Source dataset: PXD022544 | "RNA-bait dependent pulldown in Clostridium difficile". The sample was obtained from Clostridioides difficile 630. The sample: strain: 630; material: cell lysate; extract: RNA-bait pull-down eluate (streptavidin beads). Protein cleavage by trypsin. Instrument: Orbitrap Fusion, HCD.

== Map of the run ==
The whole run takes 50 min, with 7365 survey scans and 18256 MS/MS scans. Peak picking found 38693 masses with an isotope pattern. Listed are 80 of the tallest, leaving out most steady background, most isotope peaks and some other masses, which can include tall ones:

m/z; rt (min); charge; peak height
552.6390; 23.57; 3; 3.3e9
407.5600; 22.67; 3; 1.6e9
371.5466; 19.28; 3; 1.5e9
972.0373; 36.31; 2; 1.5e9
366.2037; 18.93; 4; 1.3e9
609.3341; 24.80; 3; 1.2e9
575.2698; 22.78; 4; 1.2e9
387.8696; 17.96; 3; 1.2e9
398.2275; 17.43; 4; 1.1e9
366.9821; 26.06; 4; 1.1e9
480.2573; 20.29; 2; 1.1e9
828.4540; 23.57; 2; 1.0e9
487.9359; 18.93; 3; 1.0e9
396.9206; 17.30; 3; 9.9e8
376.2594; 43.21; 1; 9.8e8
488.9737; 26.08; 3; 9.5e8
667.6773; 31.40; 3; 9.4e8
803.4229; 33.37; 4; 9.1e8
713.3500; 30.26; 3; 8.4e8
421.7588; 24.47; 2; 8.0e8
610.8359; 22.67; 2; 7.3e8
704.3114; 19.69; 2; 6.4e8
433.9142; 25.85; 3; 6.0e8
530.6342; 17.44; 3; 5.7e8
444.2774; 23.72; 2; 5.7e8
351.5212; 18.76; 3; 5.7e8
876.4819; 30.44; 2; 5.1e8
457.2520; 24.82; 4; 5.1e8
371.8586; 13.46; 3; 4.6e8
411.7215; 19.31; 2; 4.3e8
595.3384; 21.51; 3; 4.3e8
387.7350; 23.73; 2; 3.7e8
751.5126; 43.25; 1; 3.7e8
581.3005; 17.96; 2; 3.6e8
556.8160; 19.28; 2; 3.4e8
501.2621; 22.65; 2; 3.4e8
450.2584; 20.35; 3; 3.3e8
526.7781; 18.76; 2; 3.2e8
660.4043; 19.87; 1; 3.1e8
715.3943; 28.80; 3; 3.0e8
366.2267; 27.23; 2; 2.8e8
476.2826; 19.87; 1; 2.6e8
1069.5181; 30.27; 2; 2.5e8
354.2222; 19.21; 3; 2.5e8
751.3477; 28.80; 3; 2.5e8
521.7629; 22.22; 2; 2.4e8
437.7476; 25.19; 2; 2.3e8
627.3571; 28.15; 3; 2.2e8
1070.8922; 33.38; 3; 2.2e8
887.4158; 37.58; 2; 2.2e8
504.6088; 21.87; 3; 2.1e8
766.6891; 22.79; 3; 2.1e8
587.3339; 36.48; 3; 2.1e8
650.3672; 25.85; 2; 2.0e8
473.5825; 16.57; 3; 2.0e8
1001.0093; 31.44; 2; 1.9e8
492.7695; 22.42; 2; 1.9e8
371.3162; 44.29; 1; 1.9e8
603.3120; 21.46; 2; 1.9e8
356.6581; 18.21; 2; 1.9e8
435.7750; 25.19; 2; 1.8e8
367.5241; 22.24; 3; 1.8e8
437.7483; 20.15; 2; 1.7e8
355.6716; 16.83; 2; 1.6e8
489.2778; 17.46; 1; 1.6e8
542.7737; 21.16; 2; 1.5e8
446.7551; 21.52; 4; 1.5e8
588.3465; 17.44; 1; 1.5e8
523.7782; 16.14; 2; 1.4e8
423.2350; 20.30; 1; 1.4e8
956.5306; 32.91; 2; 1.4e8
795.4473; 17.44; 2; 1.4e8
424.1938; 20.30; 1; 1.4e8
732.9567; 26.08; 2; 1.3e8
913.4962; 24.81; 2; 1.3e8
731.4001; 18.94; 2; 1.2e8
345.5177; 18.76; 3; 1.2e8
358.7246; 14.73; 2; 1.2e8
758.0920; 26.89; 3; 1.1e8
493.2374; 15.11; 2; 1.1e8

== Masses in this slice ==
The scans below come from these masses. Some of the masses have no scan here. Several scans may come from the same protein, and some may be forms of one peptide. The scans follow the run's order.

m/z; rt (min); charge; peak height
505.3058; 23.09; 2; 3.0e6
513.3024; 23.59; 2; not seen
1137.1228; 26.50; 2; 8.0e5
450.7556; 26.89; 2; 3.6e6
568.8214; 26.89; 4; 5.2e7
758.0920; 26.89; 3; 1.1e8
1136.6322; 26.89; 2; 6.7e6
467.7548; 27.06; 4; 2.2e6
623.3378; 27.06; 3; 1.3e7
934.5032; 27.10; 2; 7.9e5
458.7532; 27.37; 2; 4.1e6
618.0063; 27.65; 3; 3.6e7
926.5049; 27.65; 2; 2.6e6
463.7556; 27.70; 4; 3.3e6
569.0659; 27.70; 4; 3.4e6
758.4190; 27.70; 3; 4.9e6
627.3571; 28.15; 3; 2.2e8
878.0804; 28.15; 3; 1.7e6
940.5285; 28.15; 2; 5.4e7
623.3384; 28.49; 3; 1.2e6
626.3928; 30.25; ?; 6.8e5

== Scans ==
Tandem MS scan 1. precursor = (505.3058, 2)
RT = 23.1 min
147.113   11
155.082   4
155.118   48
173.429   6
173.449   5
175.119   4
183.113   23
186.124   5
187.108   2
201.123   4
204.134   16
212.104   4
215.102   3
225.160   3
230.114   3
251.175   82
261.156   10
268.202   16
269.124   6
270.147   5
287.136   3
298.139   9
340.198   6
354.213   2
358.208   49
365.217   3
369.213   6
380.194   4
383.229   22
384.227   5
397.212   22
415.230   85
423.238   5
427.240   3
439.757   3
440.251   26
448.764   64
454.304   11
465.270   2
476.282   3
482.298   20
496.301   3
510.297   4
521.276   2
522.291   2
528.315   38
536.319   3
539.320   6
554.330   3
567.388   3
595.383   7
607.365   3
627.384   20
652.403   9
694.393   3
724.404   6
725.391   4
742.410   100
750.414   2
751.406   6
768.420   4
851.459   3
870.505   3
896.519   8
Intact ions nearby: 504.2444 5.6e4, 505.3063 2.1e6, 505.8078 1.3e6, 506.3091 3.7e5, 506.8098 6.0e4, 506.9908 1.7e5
Top hit: [Delta:H(2)C(2)]-IKDVIGPGGK
Confidence in the match: 0.30
Protein: Polyribonucleotide nucleotidyltransferase (pnp, Q18BI4), if the peptide is right
Ions assigned:
| m/z | ion |
|---|---|
| 742.41 | y8 |
| 415.23 | y5 |
| 251.18 | b2-NH3 |
| 358.21 | y4 |
| 528.32 | y6 |
| 383.23 | b3 |
| 627.38 | y7 |
| 482.30 | b4 |
| 268.20 | b2 |
| 204.13 | y2 |
| 454.30 | a4 |
| 147.11 | y1 |
| 261.16 | y3 |
| 652.40 | b6 |
| 595.38 | b5 |
| 269.12 | int. GPGG |
| 340.20 | y4-H2O |
| 724.40 | y8-H2O |
| 186.12 | y2-H2O |
| 212.10 | int. GPG |
| 155.08 | int. GP |
| 496.30 | p-H2O 2+ |
| 427.24 | y9-NH3 2+ |
| 567.39 | a5 |
| 870.51 | y9 |
| 215.10 | int. DV |
| 365.22 | b3-H2O |
| 465.27 | b4-NH3 |
| 187.11 | y2-NH3 |

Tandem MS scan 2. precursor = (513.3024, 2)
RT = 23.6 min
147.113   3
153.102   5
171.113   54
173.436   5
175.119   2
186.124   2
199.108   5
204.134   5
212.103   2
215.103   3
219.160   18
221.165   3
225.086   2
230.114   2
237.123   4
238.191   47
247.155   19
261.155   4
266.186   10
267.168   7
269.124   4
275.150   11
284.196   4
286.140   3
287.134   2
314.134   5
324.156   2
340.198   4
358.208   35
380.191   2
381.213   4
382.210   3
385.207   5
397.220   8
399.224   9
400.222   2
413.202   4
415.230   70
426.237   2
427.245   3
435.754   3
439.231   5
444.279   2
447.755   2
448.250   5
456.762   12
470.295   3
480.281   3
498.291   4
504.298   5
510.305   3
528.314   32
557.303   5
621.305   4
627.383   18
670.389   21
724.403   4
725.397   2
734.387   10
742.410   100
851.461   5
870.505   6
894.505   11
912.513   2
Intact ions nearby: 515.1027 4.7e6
Top hit: IK[Acetyl]DVIGPGGK
Confidence in the match: 0.65
Other candidates: [Acetyl]-IKDVIGPGGK [0.25]
Protein: Polyribonucleotide nucleotidyltransferase (pnp, Q18BI4)
Ions assigned (first sequence):
| m/z | ion |
|---|---|
| 742.41 | y8 |
| 415.23 | y5 |
| 171.11 | int. IG |
| 358.21 | y4 |
| 528.31 | y6 |
| 627.38 | y7 |
| 456.76 | y9 2+ |
| 894.51 | y9-H2O |
| 266.19 | b2-H2O |
| 399.22 | b3 |
| 267.17 | b2-NH3 |
| 204.13 | y2 |
| 504.30 | p-H2O 2+ |
| 448.25 | y9-NH3 2+ |
| 385.21 | int. K[Acetyl]DV |
| 724.40 | y8-H2O |
| 498.29 | b4 |
| 261.16 | y3 |
| 284.20 | b2 |
| 381.21 | b3-H2O |
| 269.12 | int. GPGG |
| 340.20 | y4-H2O |
| 147.11 | y1 |
| 470.30 | a4 |
| 480.28 | b4-H2O |
| 215.10 | int. DV |
| 286.14 | int. K[Acetyl]D |
| 912.51 | y9 |
| 212.10 | int. GPG |
| 186.12 | y2-H2O |
| 447.76 | y9-H2O 2+ |

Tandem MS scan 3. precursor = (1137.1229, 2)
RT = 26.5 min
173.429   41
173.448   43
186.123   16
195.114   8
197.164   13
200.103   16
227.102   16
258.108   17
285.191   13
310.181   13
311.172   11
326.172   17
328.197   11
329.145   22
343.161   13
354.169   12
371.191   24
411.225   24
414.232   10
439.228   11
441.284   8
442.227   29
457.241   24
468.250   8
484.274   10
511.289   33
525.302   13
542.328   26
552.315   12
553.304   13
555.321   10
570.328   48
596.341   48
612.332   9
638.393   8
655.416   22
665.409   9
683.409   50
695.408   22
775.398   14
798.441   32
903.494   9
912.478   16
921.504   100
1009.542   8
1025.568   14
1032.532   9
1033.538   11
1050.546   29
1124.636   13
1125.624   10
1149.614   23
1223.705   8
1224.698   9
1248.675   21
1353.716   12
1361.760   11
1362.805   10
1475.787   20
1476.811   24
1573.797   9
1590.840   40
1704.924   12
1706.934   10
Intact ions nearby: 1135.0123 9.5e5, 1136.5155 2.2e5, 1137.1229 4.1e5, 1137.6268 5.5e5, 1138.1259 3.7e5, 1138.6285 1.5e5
Top hit: KAQELIN[Deamidated]NIVVEPEVGKTYK
Confidence in the match: 0.80
Other candidates: KAQELINN[Deamidated]IVVEPEVGKTYK [0.20]
Protein: Polyribonucleotide nucleotidyltransferase (pnp, Q18BI4)
Ions assigned (first sequence):
| m/z | ion |
|---|---|
| 921.50 | y8 |
| 683.41 | b6 |
| 570.33 | b5 |
| 596.34 | y5 |
| 1590.84 | y14 |
| 511.29 | int. PEVGK |
| 798.44 | b7 |
| 1050.55 | y9 |
| 442.23 | int. AQEL |
| 542.33 | a5 |
| 411.23 | y3 |
| 457.24 | b4 |
| 371.19 | int. QEL |
| 1149.61 | y10 |
| 655.42 | a6 |
| 695.41 | y6 |
| 329.15 | int. AQE |
| 1248.68 | y11 |
| 258.11 | int. QE |
| 326.17 | int. VEP |
| 186.12 | int. GK |
| 912.48 | b8 |
| 227.10 | int. EP |
| 200.10 | int. AQ |
| 1025.57 | b9 |
| 343.16 | int. IN[Deamidated]N |
| 553.30 | b5-NH3 |
| 1124.64 | b10 |
| 310.18 | y2 |
| 285.19 | int. VGK |
| 552.32 | b5-H2O |
| 311.17 | b3-NH3 |
| 1361.76 | y12 |
| 1033.54 | y9-H2O iso1 |
| 328.20 | b3 |
| 439.23 | b4-H2O |
| 484.27 | int. QELI |
| 414.23 | int. EVGK |
| 903.49 | y8-H2O |
| 1573.80 | y14-NH3 |
| 1032.53 | y9-H2O |
| 1224.70 | b11 iso1 |
| 612.33 | int. PEVGKT |
| 1223.71 | b11 |

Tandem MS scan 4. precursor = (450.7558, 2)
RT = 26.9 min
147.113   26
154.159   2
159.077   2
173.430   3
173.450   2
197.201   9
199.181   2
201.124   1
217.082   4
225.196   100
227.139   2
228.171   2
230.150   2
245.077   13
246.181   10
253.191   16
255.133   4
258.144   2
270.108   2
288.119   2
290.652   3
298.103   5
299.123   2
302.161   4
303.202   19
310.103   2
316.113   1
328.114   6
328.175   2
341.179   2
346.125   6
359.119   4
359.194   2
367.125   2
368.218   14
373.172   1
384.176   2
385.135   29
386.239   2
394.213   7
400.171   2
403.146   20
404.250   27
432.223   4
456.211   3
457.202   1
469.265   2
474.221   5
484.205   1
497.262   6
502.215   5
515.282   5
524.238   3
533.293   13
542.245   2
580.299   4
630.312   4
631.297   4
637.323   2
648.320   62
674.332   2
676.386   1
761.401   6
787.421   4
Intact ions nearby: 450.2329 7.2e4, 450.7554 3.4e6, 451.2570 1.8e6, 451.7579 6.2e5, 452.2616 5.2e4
Top hit: [Delta:H(2)C(2)]-IIDETGVK
Confidence in the match: 0.80
Protein: Polyribonucleotide nucleotidyltransferase (pnp, Q18BI4), if the peptide is right
Ions assigned:
| m/z | ion |
|---|---|
| 225.20 | a2 |
| 648.32 | y6 |
| 404.25 | y4 |
| 147.11 | y1 |
| 403.15 | int. DETG |
| 303.20 | y3 |
| 253.19 | b2 |
| 368.22 | b3 |
| 245.08 | int. DE |
| 533.29 | y5 |
| 246.18 | y2 |
| 761.40 | y7 |
| 328.11 | int. DET-H2O |
| 346.13 | int. DET |
| 497.26 | b4 |
| 515.28 | y5-H2O |
| 630.31 | y6-H2O |
| 580.30 | b5-H2O |
| 217.08 | int. DE-CO |
| 631.30 | y6-NH3 |
| 637.32 | b6-H2O |
| 159.08 | int. TG |
| 258.14 | y5-H2O 2+ |
| 469.27 | a4 |
| 228.17 | y2-H2O |
| 386.24 | y4-H2O |
| 288.12 | int. ETG |
| 270.11 | int. ETG-H2O |

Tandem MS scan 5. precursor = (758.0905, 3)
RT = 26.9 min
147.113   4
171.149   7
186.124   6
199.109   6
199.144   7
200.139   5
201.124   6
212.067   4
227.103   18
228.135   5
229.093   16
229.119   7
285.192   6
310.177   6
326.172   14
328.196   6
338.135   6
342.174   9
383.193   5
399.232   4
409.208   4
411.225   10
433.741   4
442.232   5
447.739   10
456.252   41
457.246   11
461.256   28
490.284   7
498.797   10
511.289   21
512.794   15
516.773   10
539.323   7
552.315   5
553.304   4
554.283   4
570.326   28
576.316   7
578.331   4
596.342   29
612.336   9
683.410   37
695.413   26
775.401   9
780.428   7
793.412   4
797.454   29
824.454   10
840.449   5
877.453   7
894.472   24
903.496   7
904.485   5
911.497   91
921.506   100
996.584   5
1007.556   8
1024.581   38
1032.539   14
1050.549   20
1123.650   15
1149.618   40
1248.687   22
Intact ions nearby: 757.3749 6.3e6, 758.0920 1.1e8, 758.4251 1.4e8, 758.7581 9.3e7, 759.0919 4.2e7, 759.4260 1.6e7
Top hit: KAQELINNIVVEPEVGKTYK
Confidence in the match: 0.99
Protein: Polyribonucleotide nucleotidyltransferase (pnp, Q18BI4)
Ions assigned:
| m/z | ion |
|---|---|
| 921.51 | y8 |
| 911.50 | b8 |
| 456.25 | b8 2+ |
| 1149.62 | y10 |
| 1024.58 | b9 |
| 683.41 | b6 |
| 596.34 | y5 |
| 797.45 | b7 |
| 570.33 | b5 |
| 461.26 | y8 2+ |
| 695.41 | y6 |
| 894.47 | b8-NH3 |
| 1248.69 | y11 |
| 511.29 | int. PEVGK |
| 1050.55 | y9 |
| 227.10 | int. EP |
| 229.09 | int. NN |
| 1123.65 | b10 |
| 512.79 | b9 2+ |
| 326.17 | int. VEP |
| 1032.54 | y9-H2O |
| 457.25 | b4 |
| 447.74 | b8-NH3 2+ |
| 824.45 | y7 |
| 516.77 | y9-H2O 2+ |
| 411.23 | y3 |
| 612.34 | int. PEVGKT |
| 1007.56 | b9-NH3 |
| 780.43 | b7-NH3 |
| 903.50 | y8-H2O |
| 539.32 | y4 |
| 199.14 | int. VV |
| 171.15 | int. VV-CO |
| 229.12 | int. VE |
| 285.19 | int. VGK |
| 199.11 | int. EP-CO |
| 328.20 | b3 |
| 201.12 | int. VE-CO |
| 186.12 | int. GK |
| 310.18 | y2 |
| 200.14 | b2 |
| 228.14 | int. IN |
| 996.58 | a9 |
| 904.49 | y8-NH3 |
| 383.19 | int. PEVG |
| 442.23 | int. AQEL |
| 552.32 | b5-H2O |
| 553.30 | b5-NH3 |
| 147.11 | y1 |
| 399.23 | b7 2+ |
| 578.33 | y5-H2O |

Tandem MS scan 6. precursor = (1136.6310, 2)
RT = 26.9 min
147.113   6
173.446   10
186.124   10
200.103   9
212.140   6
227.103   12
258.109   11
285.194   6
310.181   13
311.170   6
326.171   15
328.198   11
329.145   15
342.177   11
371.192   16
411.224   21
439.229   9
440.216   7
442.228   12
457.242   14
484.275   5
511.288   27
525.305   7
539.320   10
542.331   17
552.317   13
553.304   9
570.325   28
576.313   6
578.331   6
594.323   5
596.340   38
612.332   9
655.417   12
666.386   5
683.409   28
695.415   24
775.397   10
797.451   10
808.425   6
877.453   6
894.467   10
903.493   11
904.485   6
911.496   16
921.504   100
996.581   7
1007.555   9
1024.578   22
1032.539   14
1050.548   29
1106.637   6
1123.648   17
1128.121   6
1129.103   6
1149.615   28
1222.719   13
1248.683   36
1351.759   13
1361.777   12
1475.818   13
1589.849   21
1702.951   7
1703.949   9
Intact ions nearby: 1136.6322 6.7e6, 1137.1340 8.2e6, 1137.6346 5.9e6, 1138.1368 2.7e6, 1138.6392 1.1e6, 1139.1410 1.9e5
The same neutral mass as scan 5, in a different charge state and at about the same time. The peaks in common include that scan's y3, y4, y5, y6, y8, y9, y10 and y11.
Top hit: KAQELINNIVVEPEVGKTYK
Confidence in the match: 0.99
Protein: Polyribonucleotide nucleotidyltransferase (pnp, Q18BI4)
Ions assigned:
| m/z | ion |
|---|---|
| 921.50 | y8 |
| 596.34 | y5 |
| 1248.68 | y11 |
| 1050.55 | y9 |
| 1149.62 | y10 |
| 683.41 | b6 |
| 570.33 | b5 |
| 511.29 | int. PEVGK |
| 695.42 | y6 |
| 1024.58 | b9 |
| 1589.85 | y14 |
| 411.22 | y3 |
| 1123.65 | b10 |
| 542.33 | a5 |
| 911.50 | b8 |
| 371.19 | int. QEL |
| 329.15 | int. AQE |
| 326.17 | int. VEP |
| 1032.54 | y9-H2O |
| 457.24 | b4 |
| 552.32 | b5-H2O |
| 1351.76 | b12 |
| 1222.72 | b11 |
| 1475.82 | y13 |
| 655.42 | a6 |
| 1361.78 | y12 |
| 442.23 | int. AQEL |
| 227.10 | int. EP |
| 258.11 | int. QE |
| 342.18 | int. INN |
| 328.20 | b3 |
| 903.49 | y8-H2O |
| 894.47 | b8-NH3 |
| 539.32 | y4 |
| 186.12 | int. GK |
| 797.45 | b7 |
| 1007.56 | b9-NH3 |
| 1703.95 | y15 iso1 |
| 553.30 | b5-NH3 |
| 200.10 | int. AQ |
| 439.23 | b4-H2O |
| 612.33 | int. PEVGKT |
| 440.22 | b4-NH3 |
| 1702.95 | y15 |
| 996.58 | a9 |
| 904.49 | y8-NH3 |
| 1128.12 | p-NH3 2+ |
| 311.17 | b3-NH3 |
| 578.33 | y5-H2O |
| 147.11 | y1 |
| 285.19 | int. VGK |
| 666.39 | b6-NH3 |
| 484.28 | int. QELI |

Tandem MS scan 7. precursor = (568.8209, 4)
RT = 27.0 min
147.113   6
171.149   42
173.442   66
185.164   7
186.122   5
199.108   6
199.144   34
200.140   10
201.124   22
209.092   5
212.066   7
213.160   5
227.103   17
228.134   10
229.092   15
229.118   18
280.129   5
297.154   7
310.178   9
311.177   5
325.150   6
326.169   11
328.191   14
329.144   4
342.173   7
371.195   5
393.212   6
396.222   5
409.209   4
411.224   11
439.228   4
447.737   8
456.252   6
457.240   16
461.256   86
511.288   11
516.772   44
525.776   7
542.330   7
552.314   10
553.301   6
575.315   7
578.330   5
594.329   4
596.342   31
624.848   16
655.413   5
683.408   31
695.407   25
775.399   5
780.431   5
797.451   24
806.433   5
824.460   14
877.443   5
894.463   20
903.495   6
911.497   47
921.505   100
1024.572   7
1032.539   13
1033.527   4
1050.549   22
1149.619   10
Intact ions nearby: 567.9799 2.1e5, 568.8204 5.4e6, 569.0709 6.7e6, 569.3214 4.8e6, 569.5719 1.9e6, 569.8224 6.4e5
The same neutral mass as scan 5, in a different charge state and at about the same time. The peaks in common include scan 5's y3, y5, y6, y7, y8, y8 2+, y9 and y10.
Top hit: KAQELINNIVVEPEVGKTYK
Confidence in the match: 0.99
Protein: Polyribonucleotide nucleotidyltransferase (pnp, Q18BI4)
Ions assigned:
| m/z | ion |
|---|---|
| 921.51 | y8 |
| 461.26 | y8 2+ |
| 911.50 | b8 |
| 516.77 | y9-H2O 2+ |
| 171.15 | int. VV-CO |
| 199.14 | int. VV |
| 683.41 | b6 |
| 596.34 | y5 |
| 695.41 | y6 |
| 797.45 | b7 |
| 201.12 | int. VE-CO |
| 1050.55 | y9 |
| 894.46 | b8-NH3 |
| 229.12 | int. VE |
| 227.10 | int. EP |
| 457.24 | b4 |
| 624.85 | y11 2+ |
| 229.09 | int. NN |
| 824.46 | y7 |
| 1032.54 | y9-H2O |
| 411.22 | y3 |
| 511.29 | int. PEVGK |
| 326.17 | int. VEP |
| 1149.62 | y10 |
| 228.13 | int. IN |
| 200.14 | b2 |
| 552.31 | b5-H2O |
| 310.18 | y2 |
| 447.74 | b8-NH3 2+ |
| 185.16 | int. IV-CO |
| 575.32 | y10 2+ |
| 525.78 | y9 2+ |
| 1024.57 | b9 |
| 553.30 | b5-NH3 |
| 903.50 | y8-H2O |
| 456.25 | b8 2+ |
| 147.11 | y1 |
| 199.11 | int. EP-CO |
| 393.21 | y3-H2O |
| 311.18 | b3-NH3 |
| 213.16 | int. IV |
| 578.33 | y5-H2O |
| 780.43 | b7-NH3 |
| 209.09 | int. EP-H2O |
| 371.20 | int. QEL |
| 806.43 | y7-H2O |
| 655.41 | a6 |
| 329.14 | int. AQE |
| 1033.53 | y9-NH3 |
| 439.23 | b4-H2O |

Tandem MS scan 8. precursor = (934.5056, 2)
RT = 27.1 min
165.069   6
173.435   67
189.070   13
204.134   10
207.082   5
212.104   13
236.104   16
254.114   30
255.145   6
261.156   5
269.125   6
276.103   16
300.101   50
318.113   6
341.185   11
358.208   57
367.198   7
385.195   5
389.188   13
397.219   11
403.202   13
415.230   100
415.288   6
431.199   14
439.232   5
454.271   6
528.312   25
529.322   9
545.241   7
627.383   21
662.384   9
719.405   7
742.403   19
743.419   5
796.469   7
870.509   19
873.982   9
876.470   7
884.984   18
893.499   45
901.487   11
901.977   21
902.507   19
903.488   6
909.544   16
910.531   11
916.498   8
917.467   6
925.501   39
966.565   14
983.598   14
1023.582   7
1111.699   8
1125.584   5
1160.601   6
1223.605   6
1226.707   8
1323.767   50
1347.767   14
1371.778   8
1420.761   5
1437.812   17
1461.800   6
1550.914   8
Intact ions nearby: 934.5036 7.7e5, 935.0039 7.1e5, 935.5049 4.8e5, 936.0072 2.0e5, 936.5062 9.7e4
Top hit: [Acetyl]-M[Oxidation]QINPDKIKDVIGPGGK
Confidence in the match: 0.85
Protein: Polyribonucleotide nucleotidyltransferase (pnp, Q18BI4)
Ions assigned:
| m/z | ion |
|---|---|
| 415.23 | y5 |
| 358.21 | y4 |
| 300.10 | b2-H2O |
| 1323.77 | y13 |
| 925.50 | p-H2O 2+ |
| 254.11 | b2-CH4SO |
| 528.31 | y6 |
| 627.38 | y7 |
| 870.51 | y9 |
| 742.40 | y8 |
| 902.51 | p-CH4SO 2+ |
| 1437.81 | y14 |
| 431.20 | b3 |
| 983.60 | y10 |
| 966.57 | y10-NH3 |
| 403.20 | a3 |
| 212.10 | int. NP |
| 341.19 | y4-NH3 |
| 204.13 | y2 |
| 662.38 | y13 2+ |
| 1550.91 | y15 |
| 1226.71 | y12 |
| 1111.70 | y11 |
| 719.41 | y14 2+ |
| 545.24 | b4 |
| 367.20 | b3-CH4SO |
| 1223.61 | b10-H2O |
| 269.13 | int. GPGG |
| 318.11 | b2 |
| 1420.76 | y14-NH3 |
| 261.16 | y3 |

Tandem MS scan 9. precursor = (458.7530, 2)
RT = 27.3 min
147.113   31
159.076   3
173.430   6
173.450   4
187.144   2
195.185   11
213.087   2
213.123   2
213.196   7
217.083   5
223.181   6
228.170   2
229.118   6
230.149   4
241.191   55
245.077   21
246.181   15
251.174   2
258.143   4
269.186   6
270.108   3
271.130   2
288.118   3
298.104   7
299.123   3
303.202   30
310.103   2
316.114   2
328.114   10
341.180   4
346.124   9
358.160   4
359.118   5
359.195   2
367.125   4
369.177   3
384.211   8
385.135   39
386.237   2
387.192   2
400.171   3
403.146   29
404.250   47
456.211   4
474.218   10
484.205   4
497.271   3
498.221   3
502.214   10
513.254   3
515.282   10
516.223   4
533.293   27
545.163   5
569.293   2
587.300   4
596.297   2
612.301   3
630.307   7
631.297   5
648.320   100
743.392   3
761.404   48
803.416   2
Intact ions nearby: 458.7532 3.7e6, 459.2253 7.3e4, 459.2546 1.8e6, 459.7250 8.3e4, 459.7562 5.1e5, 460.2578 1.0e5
Top hit: [Acetyl]-IIDETGVK
Confidence in the match: 0.85
Protein: Polyribonucleotide nucleotidyltransferase (pnp, Q18BI4)
Ions assigned:
| m/z | ion |
|---|---|
| 648.32 | y6 |
| 241.19 | a2 |
| 761.40 | y7 |
| 404.25 | y4 |
| 147.11 | y1 |
| 303.20 | y3 |
| 403.15 | int. DETG |
| 533.29 | y5 |
| 245.08 | int. DE |
| 246.18 | y2 |
| 515.28 | y5-H2O |
| 328.11 | int. DET-H2O |
| 346.12 | int. DET |
| 384.21 | b3 |
| 630.31 | y6-H2O |
| 229.12 | int. ID |
| 269.19 | b2 |
| 631.30 | y6-NH3 |
| 217.08 | int. DE-CO |
| 258.14 | y5-H2O 2+ |
| 358.16 | int. IDE |
| 743.39 | y7-H2O |
| 513.25 | b4 |
| 288.12 | int. ETG |
| 159.08 | int. TG |
| 270.11 | int. ETG-H2O |
| 251.17 | b2-H2O |
| 386.24 | y4-H2O |
| 596.30 | b5-H2O |
| 228.17 | y2-H2O |

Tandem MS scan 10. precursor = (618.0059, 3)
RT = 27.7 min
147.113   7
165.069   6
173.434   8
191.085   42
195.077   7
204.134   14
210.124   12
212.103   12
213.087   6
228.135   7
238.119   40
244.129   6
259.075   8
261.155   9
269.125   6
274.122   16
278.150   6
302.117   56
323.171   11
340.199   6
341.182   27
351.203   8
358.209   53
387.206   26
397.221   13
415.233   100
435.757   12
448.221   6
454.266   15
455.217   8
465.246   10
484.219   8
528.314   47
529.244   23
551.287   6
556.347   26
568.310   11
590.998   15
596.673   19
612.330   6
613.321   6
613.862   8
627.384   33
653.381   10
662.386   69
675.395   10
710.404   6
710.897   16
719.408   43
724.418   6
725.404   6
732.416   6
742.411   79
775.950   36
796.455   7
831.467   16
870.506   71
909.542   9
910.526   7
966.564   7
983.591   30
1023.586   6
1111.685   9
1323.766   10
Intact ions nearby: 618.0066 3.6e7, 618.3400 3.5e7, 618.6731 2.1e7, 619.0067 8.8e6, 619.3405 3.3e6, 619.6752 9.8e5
Compared with scan 8, the neutral mass is about 16.00 Da lighter. Shared peaks include that scan's y7, y8, y9, y10, y11, y13, y13 2+ and y14 2+. Moved by the same mass: scan 8's b2 to 302.12, b4 to 529.24.
Top hit: [Delta:H(2)C(2)]-M[Oxidation]QINPDKIKDVIGPGGK
Confidence in the match: 0.85
Protein: Polyribonucleotide nucleotidyltransferase (pnp, Q18BI4)
Ions assigned:
| m/z | ion |
|---|---|
| 415.23 | y5 |
| 742.41 | y8 |
| 870.51 | y9 |
| 662.39 | y13 2+ |
| 302.12 | b2 |
| 358.21 | y4 |
| 528.31 | y6 |
| 719.41 | y14 2+ |
| 238.12 | b2-CH4SO |
| 775.95 | y15 2+ |
| 627.38 | y7 |
| 983.59 | y10 |
| 341.18 | y4-NH3 |
| 556.35 | y11 2+ |
| 387.21 | a3 |
| 529.24 | b4 |
| 596.67 | p-CH4SO 3+ |
| 710.90 | y14-NH3 2+ |
| 274.12 | a2 |
| 831.47 | y16-NH3 2+ |
| 454.27 | int. PDKI |
| 204.13 | y2 |
| 435.76 | y9 2+ |
| 212.10 | int. NP |
| 1323.77 | y13 |
| 465.25 | b4-CH4SO |
| 653.38 | y13-H2O 2+ |
| 1111.69 | y11 |
| 261.16 | y3 |
| 613.86 | y12 2+ |
| 351.20 | b3-CH4SO |
| 147.11 | y1 |
| 228.14 | int. IN |
| 966.56 | y10-NH3 |
| 340.20 | y4-H2O |
| 613.32 | b10 2+ |
| 710.40 | y14-H2O 2+ |
| 213.09 | int. PD |
| 612.33 | p-NH3 3+ |
| 269.13 | int. GPGG |
| 244.13 | y3-NH3 |

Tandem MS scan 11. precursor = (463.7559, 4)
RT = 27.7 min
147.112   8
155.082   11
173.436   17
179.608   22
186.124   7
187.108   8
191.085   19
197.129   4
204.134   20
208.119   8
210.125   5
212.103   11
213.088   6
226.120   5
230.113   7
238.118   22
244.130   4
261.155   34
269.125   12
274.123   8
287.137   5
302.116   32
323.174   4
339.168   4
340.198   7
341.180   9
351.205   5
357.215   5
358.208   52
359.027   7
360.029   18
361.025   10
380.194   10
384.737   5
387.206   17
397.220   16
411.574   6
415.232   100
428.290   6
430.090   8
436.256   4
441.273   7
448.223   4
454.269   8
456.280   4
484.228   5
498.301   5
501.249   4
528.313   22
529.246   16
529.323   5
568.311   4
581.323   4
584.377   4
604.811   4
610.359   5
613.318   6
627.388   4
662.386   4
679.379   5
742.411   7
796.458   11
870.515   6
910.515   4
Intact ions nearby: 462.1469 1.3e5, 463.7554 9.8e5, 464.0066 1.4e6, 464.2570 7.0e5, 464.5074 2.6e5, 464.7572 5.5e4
Same neutral mass as scan 10, in a different charge state and at about the same time. The peaks in common include that scan's y3, y4, y5, y6, y7, y8, y9 and y13 2+.
Top hit: [Delta:H(2)C(2)]-M[Oxidation]QINPDKIKDVIGPGGK
Confidence in the match: 0.90
Protein: Polyribonucleotide nucleotidyltransferase (pnp, Q18BI4)
Ions assigned:
| m/z | ion |
|---|---|
| 415.23 | y5 |
| 358.21 | y4 |
| 261.16 | y3 |
| 302.12 | b2 |
| 238.12 | b2-CH4SO |
| 179.61 | y4 2+ |
| 528.31 | y6 |
| 204.13 | y2 |
| 387.21 | a3 |
| 529.25 | b4 |
| 269.13 | int. GPGG |
| 155.08 | int. GP |
| 212.10 | int. NP |
| 341.18 | y4-NH3 |
| 147.11 | y1 |
| 208.12 | y5 2+ |
| 187.11 | y2-NH3 |
| 454.27 | int. PDKI |
| 274.12 | a2 |
| 742.41 | y8 |
| 340.20 | y4-H2O |
| 186.12 | y2-H2O |
| 213.09 | int. PD |
| 870.52 | y9 |
| 613.32 | b10 2+ |
| 357.22 | int. DKI |
| 351.21 | b3-CH4SO |
| 610.36 | y7-NH3 |
| 662.39 | y13 2+ |
| 604.81 | b10-NH3 2+ |
| 456.28 | int. IKDV |
| 244.13 | y3-NH3 |
| 627.39 | y7 |
| 501.25 | a4 |

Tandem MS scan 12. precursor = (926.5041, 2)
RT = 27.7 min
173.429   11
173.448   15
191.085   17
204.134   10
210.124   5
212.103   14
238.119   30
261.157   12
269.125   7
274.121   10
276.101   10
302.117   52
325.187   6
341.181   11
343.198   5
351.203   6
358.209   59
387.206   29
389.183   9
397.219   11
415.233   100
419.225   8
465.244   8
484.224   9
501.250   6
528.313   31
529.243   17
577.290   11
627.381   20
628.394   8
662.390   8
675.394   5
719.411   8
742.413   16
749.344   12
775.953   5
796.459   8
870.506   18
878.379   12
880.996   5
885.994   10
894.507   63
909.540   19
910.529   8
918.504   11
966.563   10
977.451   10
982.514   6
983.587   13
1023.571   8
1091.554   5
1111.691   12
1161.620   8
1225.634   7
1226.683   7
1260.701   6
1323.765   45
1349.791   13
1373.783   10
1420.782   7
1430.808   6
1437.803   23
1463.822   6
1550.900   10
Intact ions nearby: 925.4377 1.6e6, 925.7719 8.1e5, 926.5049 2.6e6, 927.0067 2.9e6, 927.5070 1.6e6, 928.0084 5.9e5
Relative to scan 8, the neutral mass is about 16.00 Da lighter. Shared peaks include that scan's y8, y9, y10, y11, y13, y13 2+, y14 2+ and y15. Shifted by that mass: scan 8's b2 to 302.12, b4 to 529.24.
Top hit: [Acetyl]-MQINPDKIKDVIGPGGK
Confidence in the match: 0.85
Protein: Polyribonucleotide nucleotidyltransferase (pnp, Q18BI4)
Ions assigned:
| m/z | ion |
|---|---|
| 415.23 | y5 |
| 358.21 | y4 |
| 302.12 | b2 |
| 1323.77 | y13 |
| 528.31 | y6 |
| 387.21 | a3 |
| 1437.80 | b12 |
| 627.38 | y7 |
| 870.51 | y9 |
| 529.24 | b4 |
| 742.41 | y8 |
| 212.10 | int. NP |
| 983.59 | y10 |
| 1111.69 | y11 |
| 261.16 | y3 |
| 341.18 | y4-NH3 |
| 966.56 | y10-NH3 |
| 204.13 | y2 |
| 274.12 | a2 |
| 1550.90 | y15 |
| 662.39 | y13 2+ |
| 719.41 | y14 2+ |
| 269.13 | int. GPGG |
| 1225.63 | b10 |
| 1420.78 | y14-NH3 |
| 982.51 | b8 |
| 501.25 | a4 |
| 325.19 | int. INP |
| 343.20 | int. KDV |
| 775.95 | y15 2+ |

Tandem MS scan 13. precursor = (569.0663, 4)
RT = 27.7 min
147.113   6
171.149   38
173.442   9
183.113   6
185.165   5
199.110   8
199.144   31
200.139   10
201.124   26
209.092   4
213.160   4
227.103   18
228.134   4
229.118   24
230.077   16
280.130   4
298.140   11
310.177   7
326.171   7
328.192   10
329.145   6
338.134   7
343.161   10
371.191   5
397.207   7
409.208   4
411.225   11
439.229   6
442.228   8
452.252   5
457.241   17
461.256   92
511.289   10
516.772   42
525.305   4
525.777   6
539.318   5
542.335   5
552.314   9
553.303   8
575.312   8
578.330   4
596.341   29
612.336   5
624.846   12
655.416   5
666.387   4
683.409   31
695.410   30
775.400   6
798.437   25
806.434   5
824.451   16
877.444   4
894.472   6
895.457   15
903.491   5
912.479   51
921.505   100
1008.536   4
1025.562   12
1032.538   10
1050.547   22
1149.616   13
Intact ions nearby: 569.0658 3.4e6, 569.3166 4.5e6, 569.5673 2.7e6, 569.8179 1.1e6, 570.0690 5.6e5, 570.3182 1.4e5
Relative to scan 7, this peptide measures about 0.98 Da heavier. Shared peaks include scan 7's y7, y8, y8 2+, y9, y9 2+, y10, y10 2+ and y11 2+. Shifted by that mass: that scan's b7 to 798.44, b8 to 912.48, b9 to 1025.56.
Top hit: KAQELIN[Deamidated]NIVVEPEVGKTYK
Confidence in the match: 0.95
Protein: Polyribonucleotide nucleotidyltransferase (pnp, Q18BI4)
Ions assigned:
| m/z | ion |
|---|---|
| 921.51 | y8 |
| 461.26 | y8 2+ |
| 912.48 | b8 |
| 516.77 | y9-H2O 2+ |
| 171.15 | int. VV-CO |
| 199.14 | int. VV |
| 683.41 | b6 |
| 695.41 | y6 |
| 596.34 | y5 |
| 201.12 | int. IN[Deamidated]-CO |
| 798.44 | b7 |
| 229.12 | int. IN[Deamidated] |
| 1050.55 | y9 |
| 227.10 | int. EP |
| 457.24 | b4 |
| 230.08 | int. N[Deamidated]N |
| 824.45 | y7 |
| 895.46 | b8-NH3 |
| 1149.62 | y10 |
| 624.85 | y11 2+ |
| 1025.56 | b9 |
| 411.23 | y3 |
| 511.29 | int. PEVGK |
| 1032.54 | y9-H2O |
| 343.16 | int. IN[Deamidated]N |
| 200.14 | b2 |
| 552.31 | b5-H2O |
| 199.11 | int. EP-CO |
| 575.31 | y10 2+ |
| 442.23 | int. AQEL |
| 553.30 | b5-NH3 |
| 326.17 | int. VEP |
| 310.18 | y2 |
| 147.11 | y1 |
| 183.11 | b2-NH3 |
| 894.47 | b8-H2O |
| 329.15 | int. AQE |
| 439.23 | b4-H2O |
| 525.78 | y9 2+ |
| 612.34 | int. PEVGKT |
| 452.25 | y8-H2O 2+ |
| 185.17 | int. IV-CO |
| 903.49 | y8-H2O |
| 806.43 | y7-H2O |
| 655.42 | a6 |
| 371.19 | int. QEL |
| 539.32 | y4 |
| 213.16 | int. IV |
| 1008.54 | b9-NH3 |
| 228.13 | int. NI |
| 666.39 | b6-NH3 |
| 209.09 | int. EP-H2O |
| 578.33 | y5-H2O |

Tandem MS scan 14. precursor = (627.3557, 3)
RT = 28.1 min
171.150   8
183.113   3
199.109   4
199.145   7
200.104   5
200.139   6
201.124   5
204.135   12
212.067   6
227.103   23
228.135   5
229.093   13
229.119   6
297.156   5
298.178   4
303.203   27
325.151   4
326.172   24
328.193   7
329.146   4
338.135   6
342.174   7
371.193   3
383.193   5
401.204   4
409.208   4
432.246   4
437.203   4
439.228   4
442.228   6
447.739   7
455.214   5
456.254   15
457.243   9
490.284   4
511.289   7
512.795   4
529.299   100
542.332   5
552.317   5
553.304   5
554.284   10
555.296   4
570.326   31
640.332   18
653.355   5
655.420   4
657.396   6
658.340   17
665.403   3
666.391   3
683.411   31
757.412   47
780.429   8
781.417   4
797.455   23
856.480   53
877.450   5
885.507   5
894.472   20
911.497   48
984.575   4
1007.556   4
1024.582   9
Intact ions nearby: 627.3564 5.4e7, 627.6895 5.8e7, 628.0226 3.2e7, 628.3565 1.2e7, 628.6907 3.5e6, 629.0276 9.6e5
Relative to scan 6, this peptide measures about 392.20 Da lighter. Shared peaks include that scan's b4, b5, b6, b7, b8 and b9. Shifted by that mass: scan 6's y5 to 204.14 (y2 here), y8 to 529.30 (y5 here), y9 to 658.34 (y6 here), y10 to 757.41 (y7 here), y11 to 856.48 (y8 here).
Top hit: KAQELINNIVVEPEVGK
Confidence in the match: 0.99
Protein: Polyribonucleotide nucleotidyltransferase (pnp, Q18BI4)
Ions assigned:
| m/z | ion |
|---|---|
| 529.30 | y5 |
| 856.48 | y8 |
| 911.50 | b8 |
| 757.41 | y7 |
| 683.41 | b6 |
| 570.33 | b5 |
| 303.20 | y3 |
| 326.17 | int. VEP |
| 797.46 | b7 |
| 227.10 | int. EP |
| 894.47 | b8-NH3 |
| 640.33 | y6-H2O |
| 658.34 | y6 |
| 456.25 | b8 2+ |
| 229.09 | int. NN |
| 204.14 | y2 |
| 457.24 | b4 |
| 1024.58 | b9 |
| 171.15 | int. VV-CO |
| 780.43 | b7-NH3 |
| 447.74 | b8-NH3 2+ |
| 511.29 | y5-H2O |
| 199.15 | int. VV |
| 200.14 | b2 |
| 442.23 | int. AQEL |
| 229.12 | int. VE |
| 383.19 | int. PEVG |
| 228.14 | int. IN |
| 201.12 | int. VE-CO |
| 455.21 | int. VEPE |
| 553.30 | b5-NH3 |
| 552.32 | b5-H2O |
| 200.10 | int. AQ |
| 542.33 | a5 |
| 432.25 | y4 |
| 329.15 | int. AQE |
| 655.42 | a6 |
| 512.80 | b9 2+ |
| 1007.56 | b9-NH3 |
| 439.23 | b4-H2O |
| 199.11 | int. EP-CO |
| 371.19 | int. QEL |
| 665.40 | b6-H2O |
| 183.11 | b2-NH3 |

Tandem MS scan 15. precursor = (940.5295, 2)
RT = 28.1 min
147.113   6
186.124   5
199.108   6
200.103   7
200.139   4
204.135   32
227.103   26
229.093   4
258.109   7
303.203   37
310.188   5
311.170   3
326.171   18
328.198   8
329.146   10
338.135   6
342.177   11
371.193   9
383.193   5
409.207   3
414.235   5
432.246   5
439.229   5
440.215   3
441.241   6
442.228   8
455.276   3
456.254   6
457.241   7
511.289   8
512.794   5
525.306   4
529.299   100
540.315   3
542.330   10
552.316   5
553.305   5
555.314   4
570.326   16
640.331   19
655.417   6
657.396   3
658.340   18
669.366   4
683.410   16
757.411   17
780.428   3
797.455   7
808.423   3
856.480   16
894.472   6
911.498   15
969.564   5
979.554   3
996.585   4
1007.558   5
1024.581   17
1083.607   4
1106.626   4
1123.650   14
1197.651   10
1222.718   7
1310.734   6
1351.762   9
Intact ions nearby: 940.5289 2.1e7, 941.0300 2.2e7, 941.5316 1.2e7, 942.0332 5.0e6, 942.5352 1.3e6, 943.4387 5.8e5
The same neutral mass as scan 14, in a different charge state and at about the same time. The peaks in common include scan 14's b9 2+, y2, y3, y4, y5, y6, y7 and y8.
Top hit: KAQELINNIVVEPEVGK
Confidence in the match: 0.99
Protein: Polyribonucleotide nucleotidyltransferase (pnp, Q18BI4)
Ions assigned:
| m/z | ion |
|---|---|
| 529.30 | y5 |
| 303.20 | y3 |
| 204.14 | y2 |
| 227.10 | int. EP |
| 640.33 | y6-H2O |
| 326.17 | int. VEP |
| 658.34 | y6 |
| 757.41 | y7 |
| 1024.58 | b9 |
| 683.41 | b6 |
| 570.33 | b5 |
| 856.48 | y8 |
| 911.50 | b8 |
| 1123.65 | b10 |
| 342.18 | int. INN |
| 329.15 | int. AQE |
| 1197.65 | y11 |
| 542.33 | a5 |
| 1351.76 | b12 |
| 371.19 | int. QEL |
| 328.20 | b3 |
| 511.29 | y5-H2O |
| 442.23 | int. AQEL |
| 1222.72 | b11 |
| 258.11 | int. QE |
| 797.46 | b7 |
| 200.10 | int. AQ |
| 457.24 | b4 |
| 147.11 | y1 |
| 456.25 | b8 2+ |
| 655.42 | a6 |
| 199.11 | int. EP-CO |
| 894.47 | b8-NH3 |
| 1310.73 | y12 |
| 552.32 | b5-H2O |
| 186.12 | y2-H2O |
| 439.23 | b4-H2O |
| 1007.56 | b9-NH3 |
| 512.79 | b9 2+ |
| 432.25 | y4 |
| 310.19 | b3-H2O |
| 414.24 | y4-H2O |
| 969.56 | y9 |
| 383.19 | int. PEVG |
| 996.59 | a9 |
| 200.14 | b2 |
| 1083.61 | y10 |
| 229.09 | int. NN |
| 1106.63 | b10-NH3 |
| 780.43 | b7-NH3 |
| 311.17 | b3-NH3 |
| 440.22 | b4-NH3 |

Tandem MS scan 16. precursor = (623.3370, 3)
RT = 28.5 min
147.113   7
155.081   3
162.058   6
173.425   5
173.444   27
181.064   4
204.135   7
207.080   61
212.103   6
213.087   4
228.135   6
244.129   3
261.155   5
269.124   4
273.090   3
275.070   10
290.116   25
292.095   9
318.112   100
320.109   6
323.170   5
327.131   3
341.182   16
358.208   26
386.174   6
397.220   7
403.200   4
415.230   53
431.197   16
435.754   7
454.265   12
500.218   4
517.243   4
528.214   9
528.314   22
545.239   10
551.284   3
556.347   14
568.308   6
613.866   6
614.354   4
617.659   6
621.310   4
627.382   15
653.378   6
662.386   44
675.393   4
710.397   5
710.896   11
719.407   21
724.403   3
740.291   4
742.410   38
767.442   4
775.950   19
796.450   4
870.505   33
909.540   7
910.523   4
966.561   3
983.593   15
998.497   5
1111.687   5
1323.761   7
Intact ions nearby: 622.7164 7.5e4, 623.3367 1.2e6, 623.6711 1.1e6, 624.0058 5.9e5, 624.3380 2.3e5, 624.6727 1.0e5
The same neutral mass as scan 8, at another charge. Recurring here: that scan's y7, y8, y9, y10, y11, y13, y13 2+ and y14 2+.
Top hit: [Acetyl]-M[Oxidation]QINPDKIKDVIGPGGK
Confidence in the match: 0.80
Protein: Polyribonucleotide nucleotidyltransferase (pnp, Q18BI4), if the peptide is right
Ions assigned:
| m/z | ion |
|---|---|
| 318.11 | b2 |
| 415.23 | y5 |
| 662.39 | y13 2+ |
| 742.41 | y8 |
| 870.51 | y9 |
| 358.21 | y4 |
| 290.12 | a2 |
| 528.31 | y6 |
| 719.41 | y14 2+ |
| 775.95 | y15 2+ |
| 431.20 | b3 |
| 341.18 | y4-NH3 |
| 627.38 | y7 |
| 983.59 | y10 |
| 556.35 | y11 2+ |
| 454.27 | int. PDKI |
| 710.90 | y14-NH3 2+ |
| 545.24 | b4 |
| 528.21 | b4-NH3 |
| 1323.76 | y13 |
| 435.75 | y9 2+ |
| 147.11 | y1 |
| 204.14 | y2 |
| 613.87 | y12 2+ |
| 617.66 | p-NH3 3+ |
| 162.06 | a1 |
| 228.14 | int. IN |
| 653.38 | y13-H2O 2+ |
| 212.10 | int. NP |
| 261.16 | y3 |
| 710.40 | y14-H2O 2+ |
| 1111.69 | y11 |
| 998.50 | b8 |
| 213.09 | int. PD |
| 403.20 | a3 |
| 621.31 | b10 2+ |
| 767.44 | y15-NH3 2+ |
| 269.12 | int. GPGG |
| 740.29 | b6-NH3 |
| 517.24 | a4 |
| 966.56 | y10-NH3 |
| 724.40 | y8-H2O |
| 155.08 | int. GP |
| 327.13 | int. NPD |
| 244.13 | y3-NH3 |

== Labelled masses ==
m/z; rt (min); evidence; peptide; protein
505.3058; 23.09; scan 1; [Delta:H(2)C(2)]-IKDVIGPGGK (only a guess); pnp, if the peptide is right
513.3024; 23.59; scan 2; IK[Acetyl]DVIGPGGK (site uncertain); pnp
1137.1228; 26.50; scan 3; KAQELIN[Deamidated]NIVVEPEVGKTYK (site uncertain); pnp
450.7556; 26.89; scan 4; [Delta:H(2)C(2)]-IIDETGVK (uncertain); pnp, if the peptide is right
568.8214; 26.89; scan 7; KAQELINNIVVEPEVGKTYK; pnp
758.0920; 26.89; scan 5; KAQELINNIVVEPEVGKTYK; pnp
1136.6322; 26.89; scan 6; KAQELINNIVVEPEVGKTYK; pnp
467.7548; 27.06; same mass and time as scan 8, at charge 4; [Acetyl]-M[Oxidation]QINPDKIKDVIGPGGK; pnp
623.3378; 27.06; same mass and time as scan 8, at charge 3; [Acetyl]-M[Oxidation]QINPDKIKDVIGPGGK; pnp
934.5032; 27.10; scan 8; [Acetyl]-M[Oxidation]QINPDKIKDVIGPGGK; pnp
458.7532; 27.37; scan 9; [Acetyl]-IIDETGVK; pnp
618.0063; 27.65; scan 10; [Delta:H(2)C(2)]-M[Oxidation]QINPDKIKDVIGPGGK; pnp
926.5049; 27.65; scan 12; [Acetyl]-MQINPDKIKDVIGPGGK; pnp
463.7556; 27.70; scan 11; [Delta:H(2)C(2)]-M[Oxidation]QINPDKIKDVIGPGGK; pnp
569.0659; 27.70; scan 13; KAQELIN[Deamidated]NIVVEPEVGKTYK; pnp
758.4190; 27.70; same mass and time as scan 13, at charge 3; KAQELIN[Deamidated]NIVVEPEVGKTYK; pnp
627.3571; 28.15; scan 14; KAQELINNIVVEPEVGK; pnp
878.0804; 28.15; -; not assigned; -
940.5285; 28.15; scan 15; KAQELINNIVVEPEVGK; pnp
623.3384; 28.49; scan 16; [Acetyl]-M[Oxidation]QINPDKIKDVIGPGGK (uncertain); pnp, if the peptide is right
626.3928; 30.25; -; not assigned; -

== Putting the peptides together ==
- Scans 2, 3, 5, 6, 7, 8, 9, 10, 11, 12, 13, 14 and 15: 5 peptides of Polyribonucleotide nucleotidyltransferase (pnp, Q18BI4). These scans cover residues 560-576, 581-588 and 609-628 of its 703 residues. Scans 1, 4 and 16 may belong here too.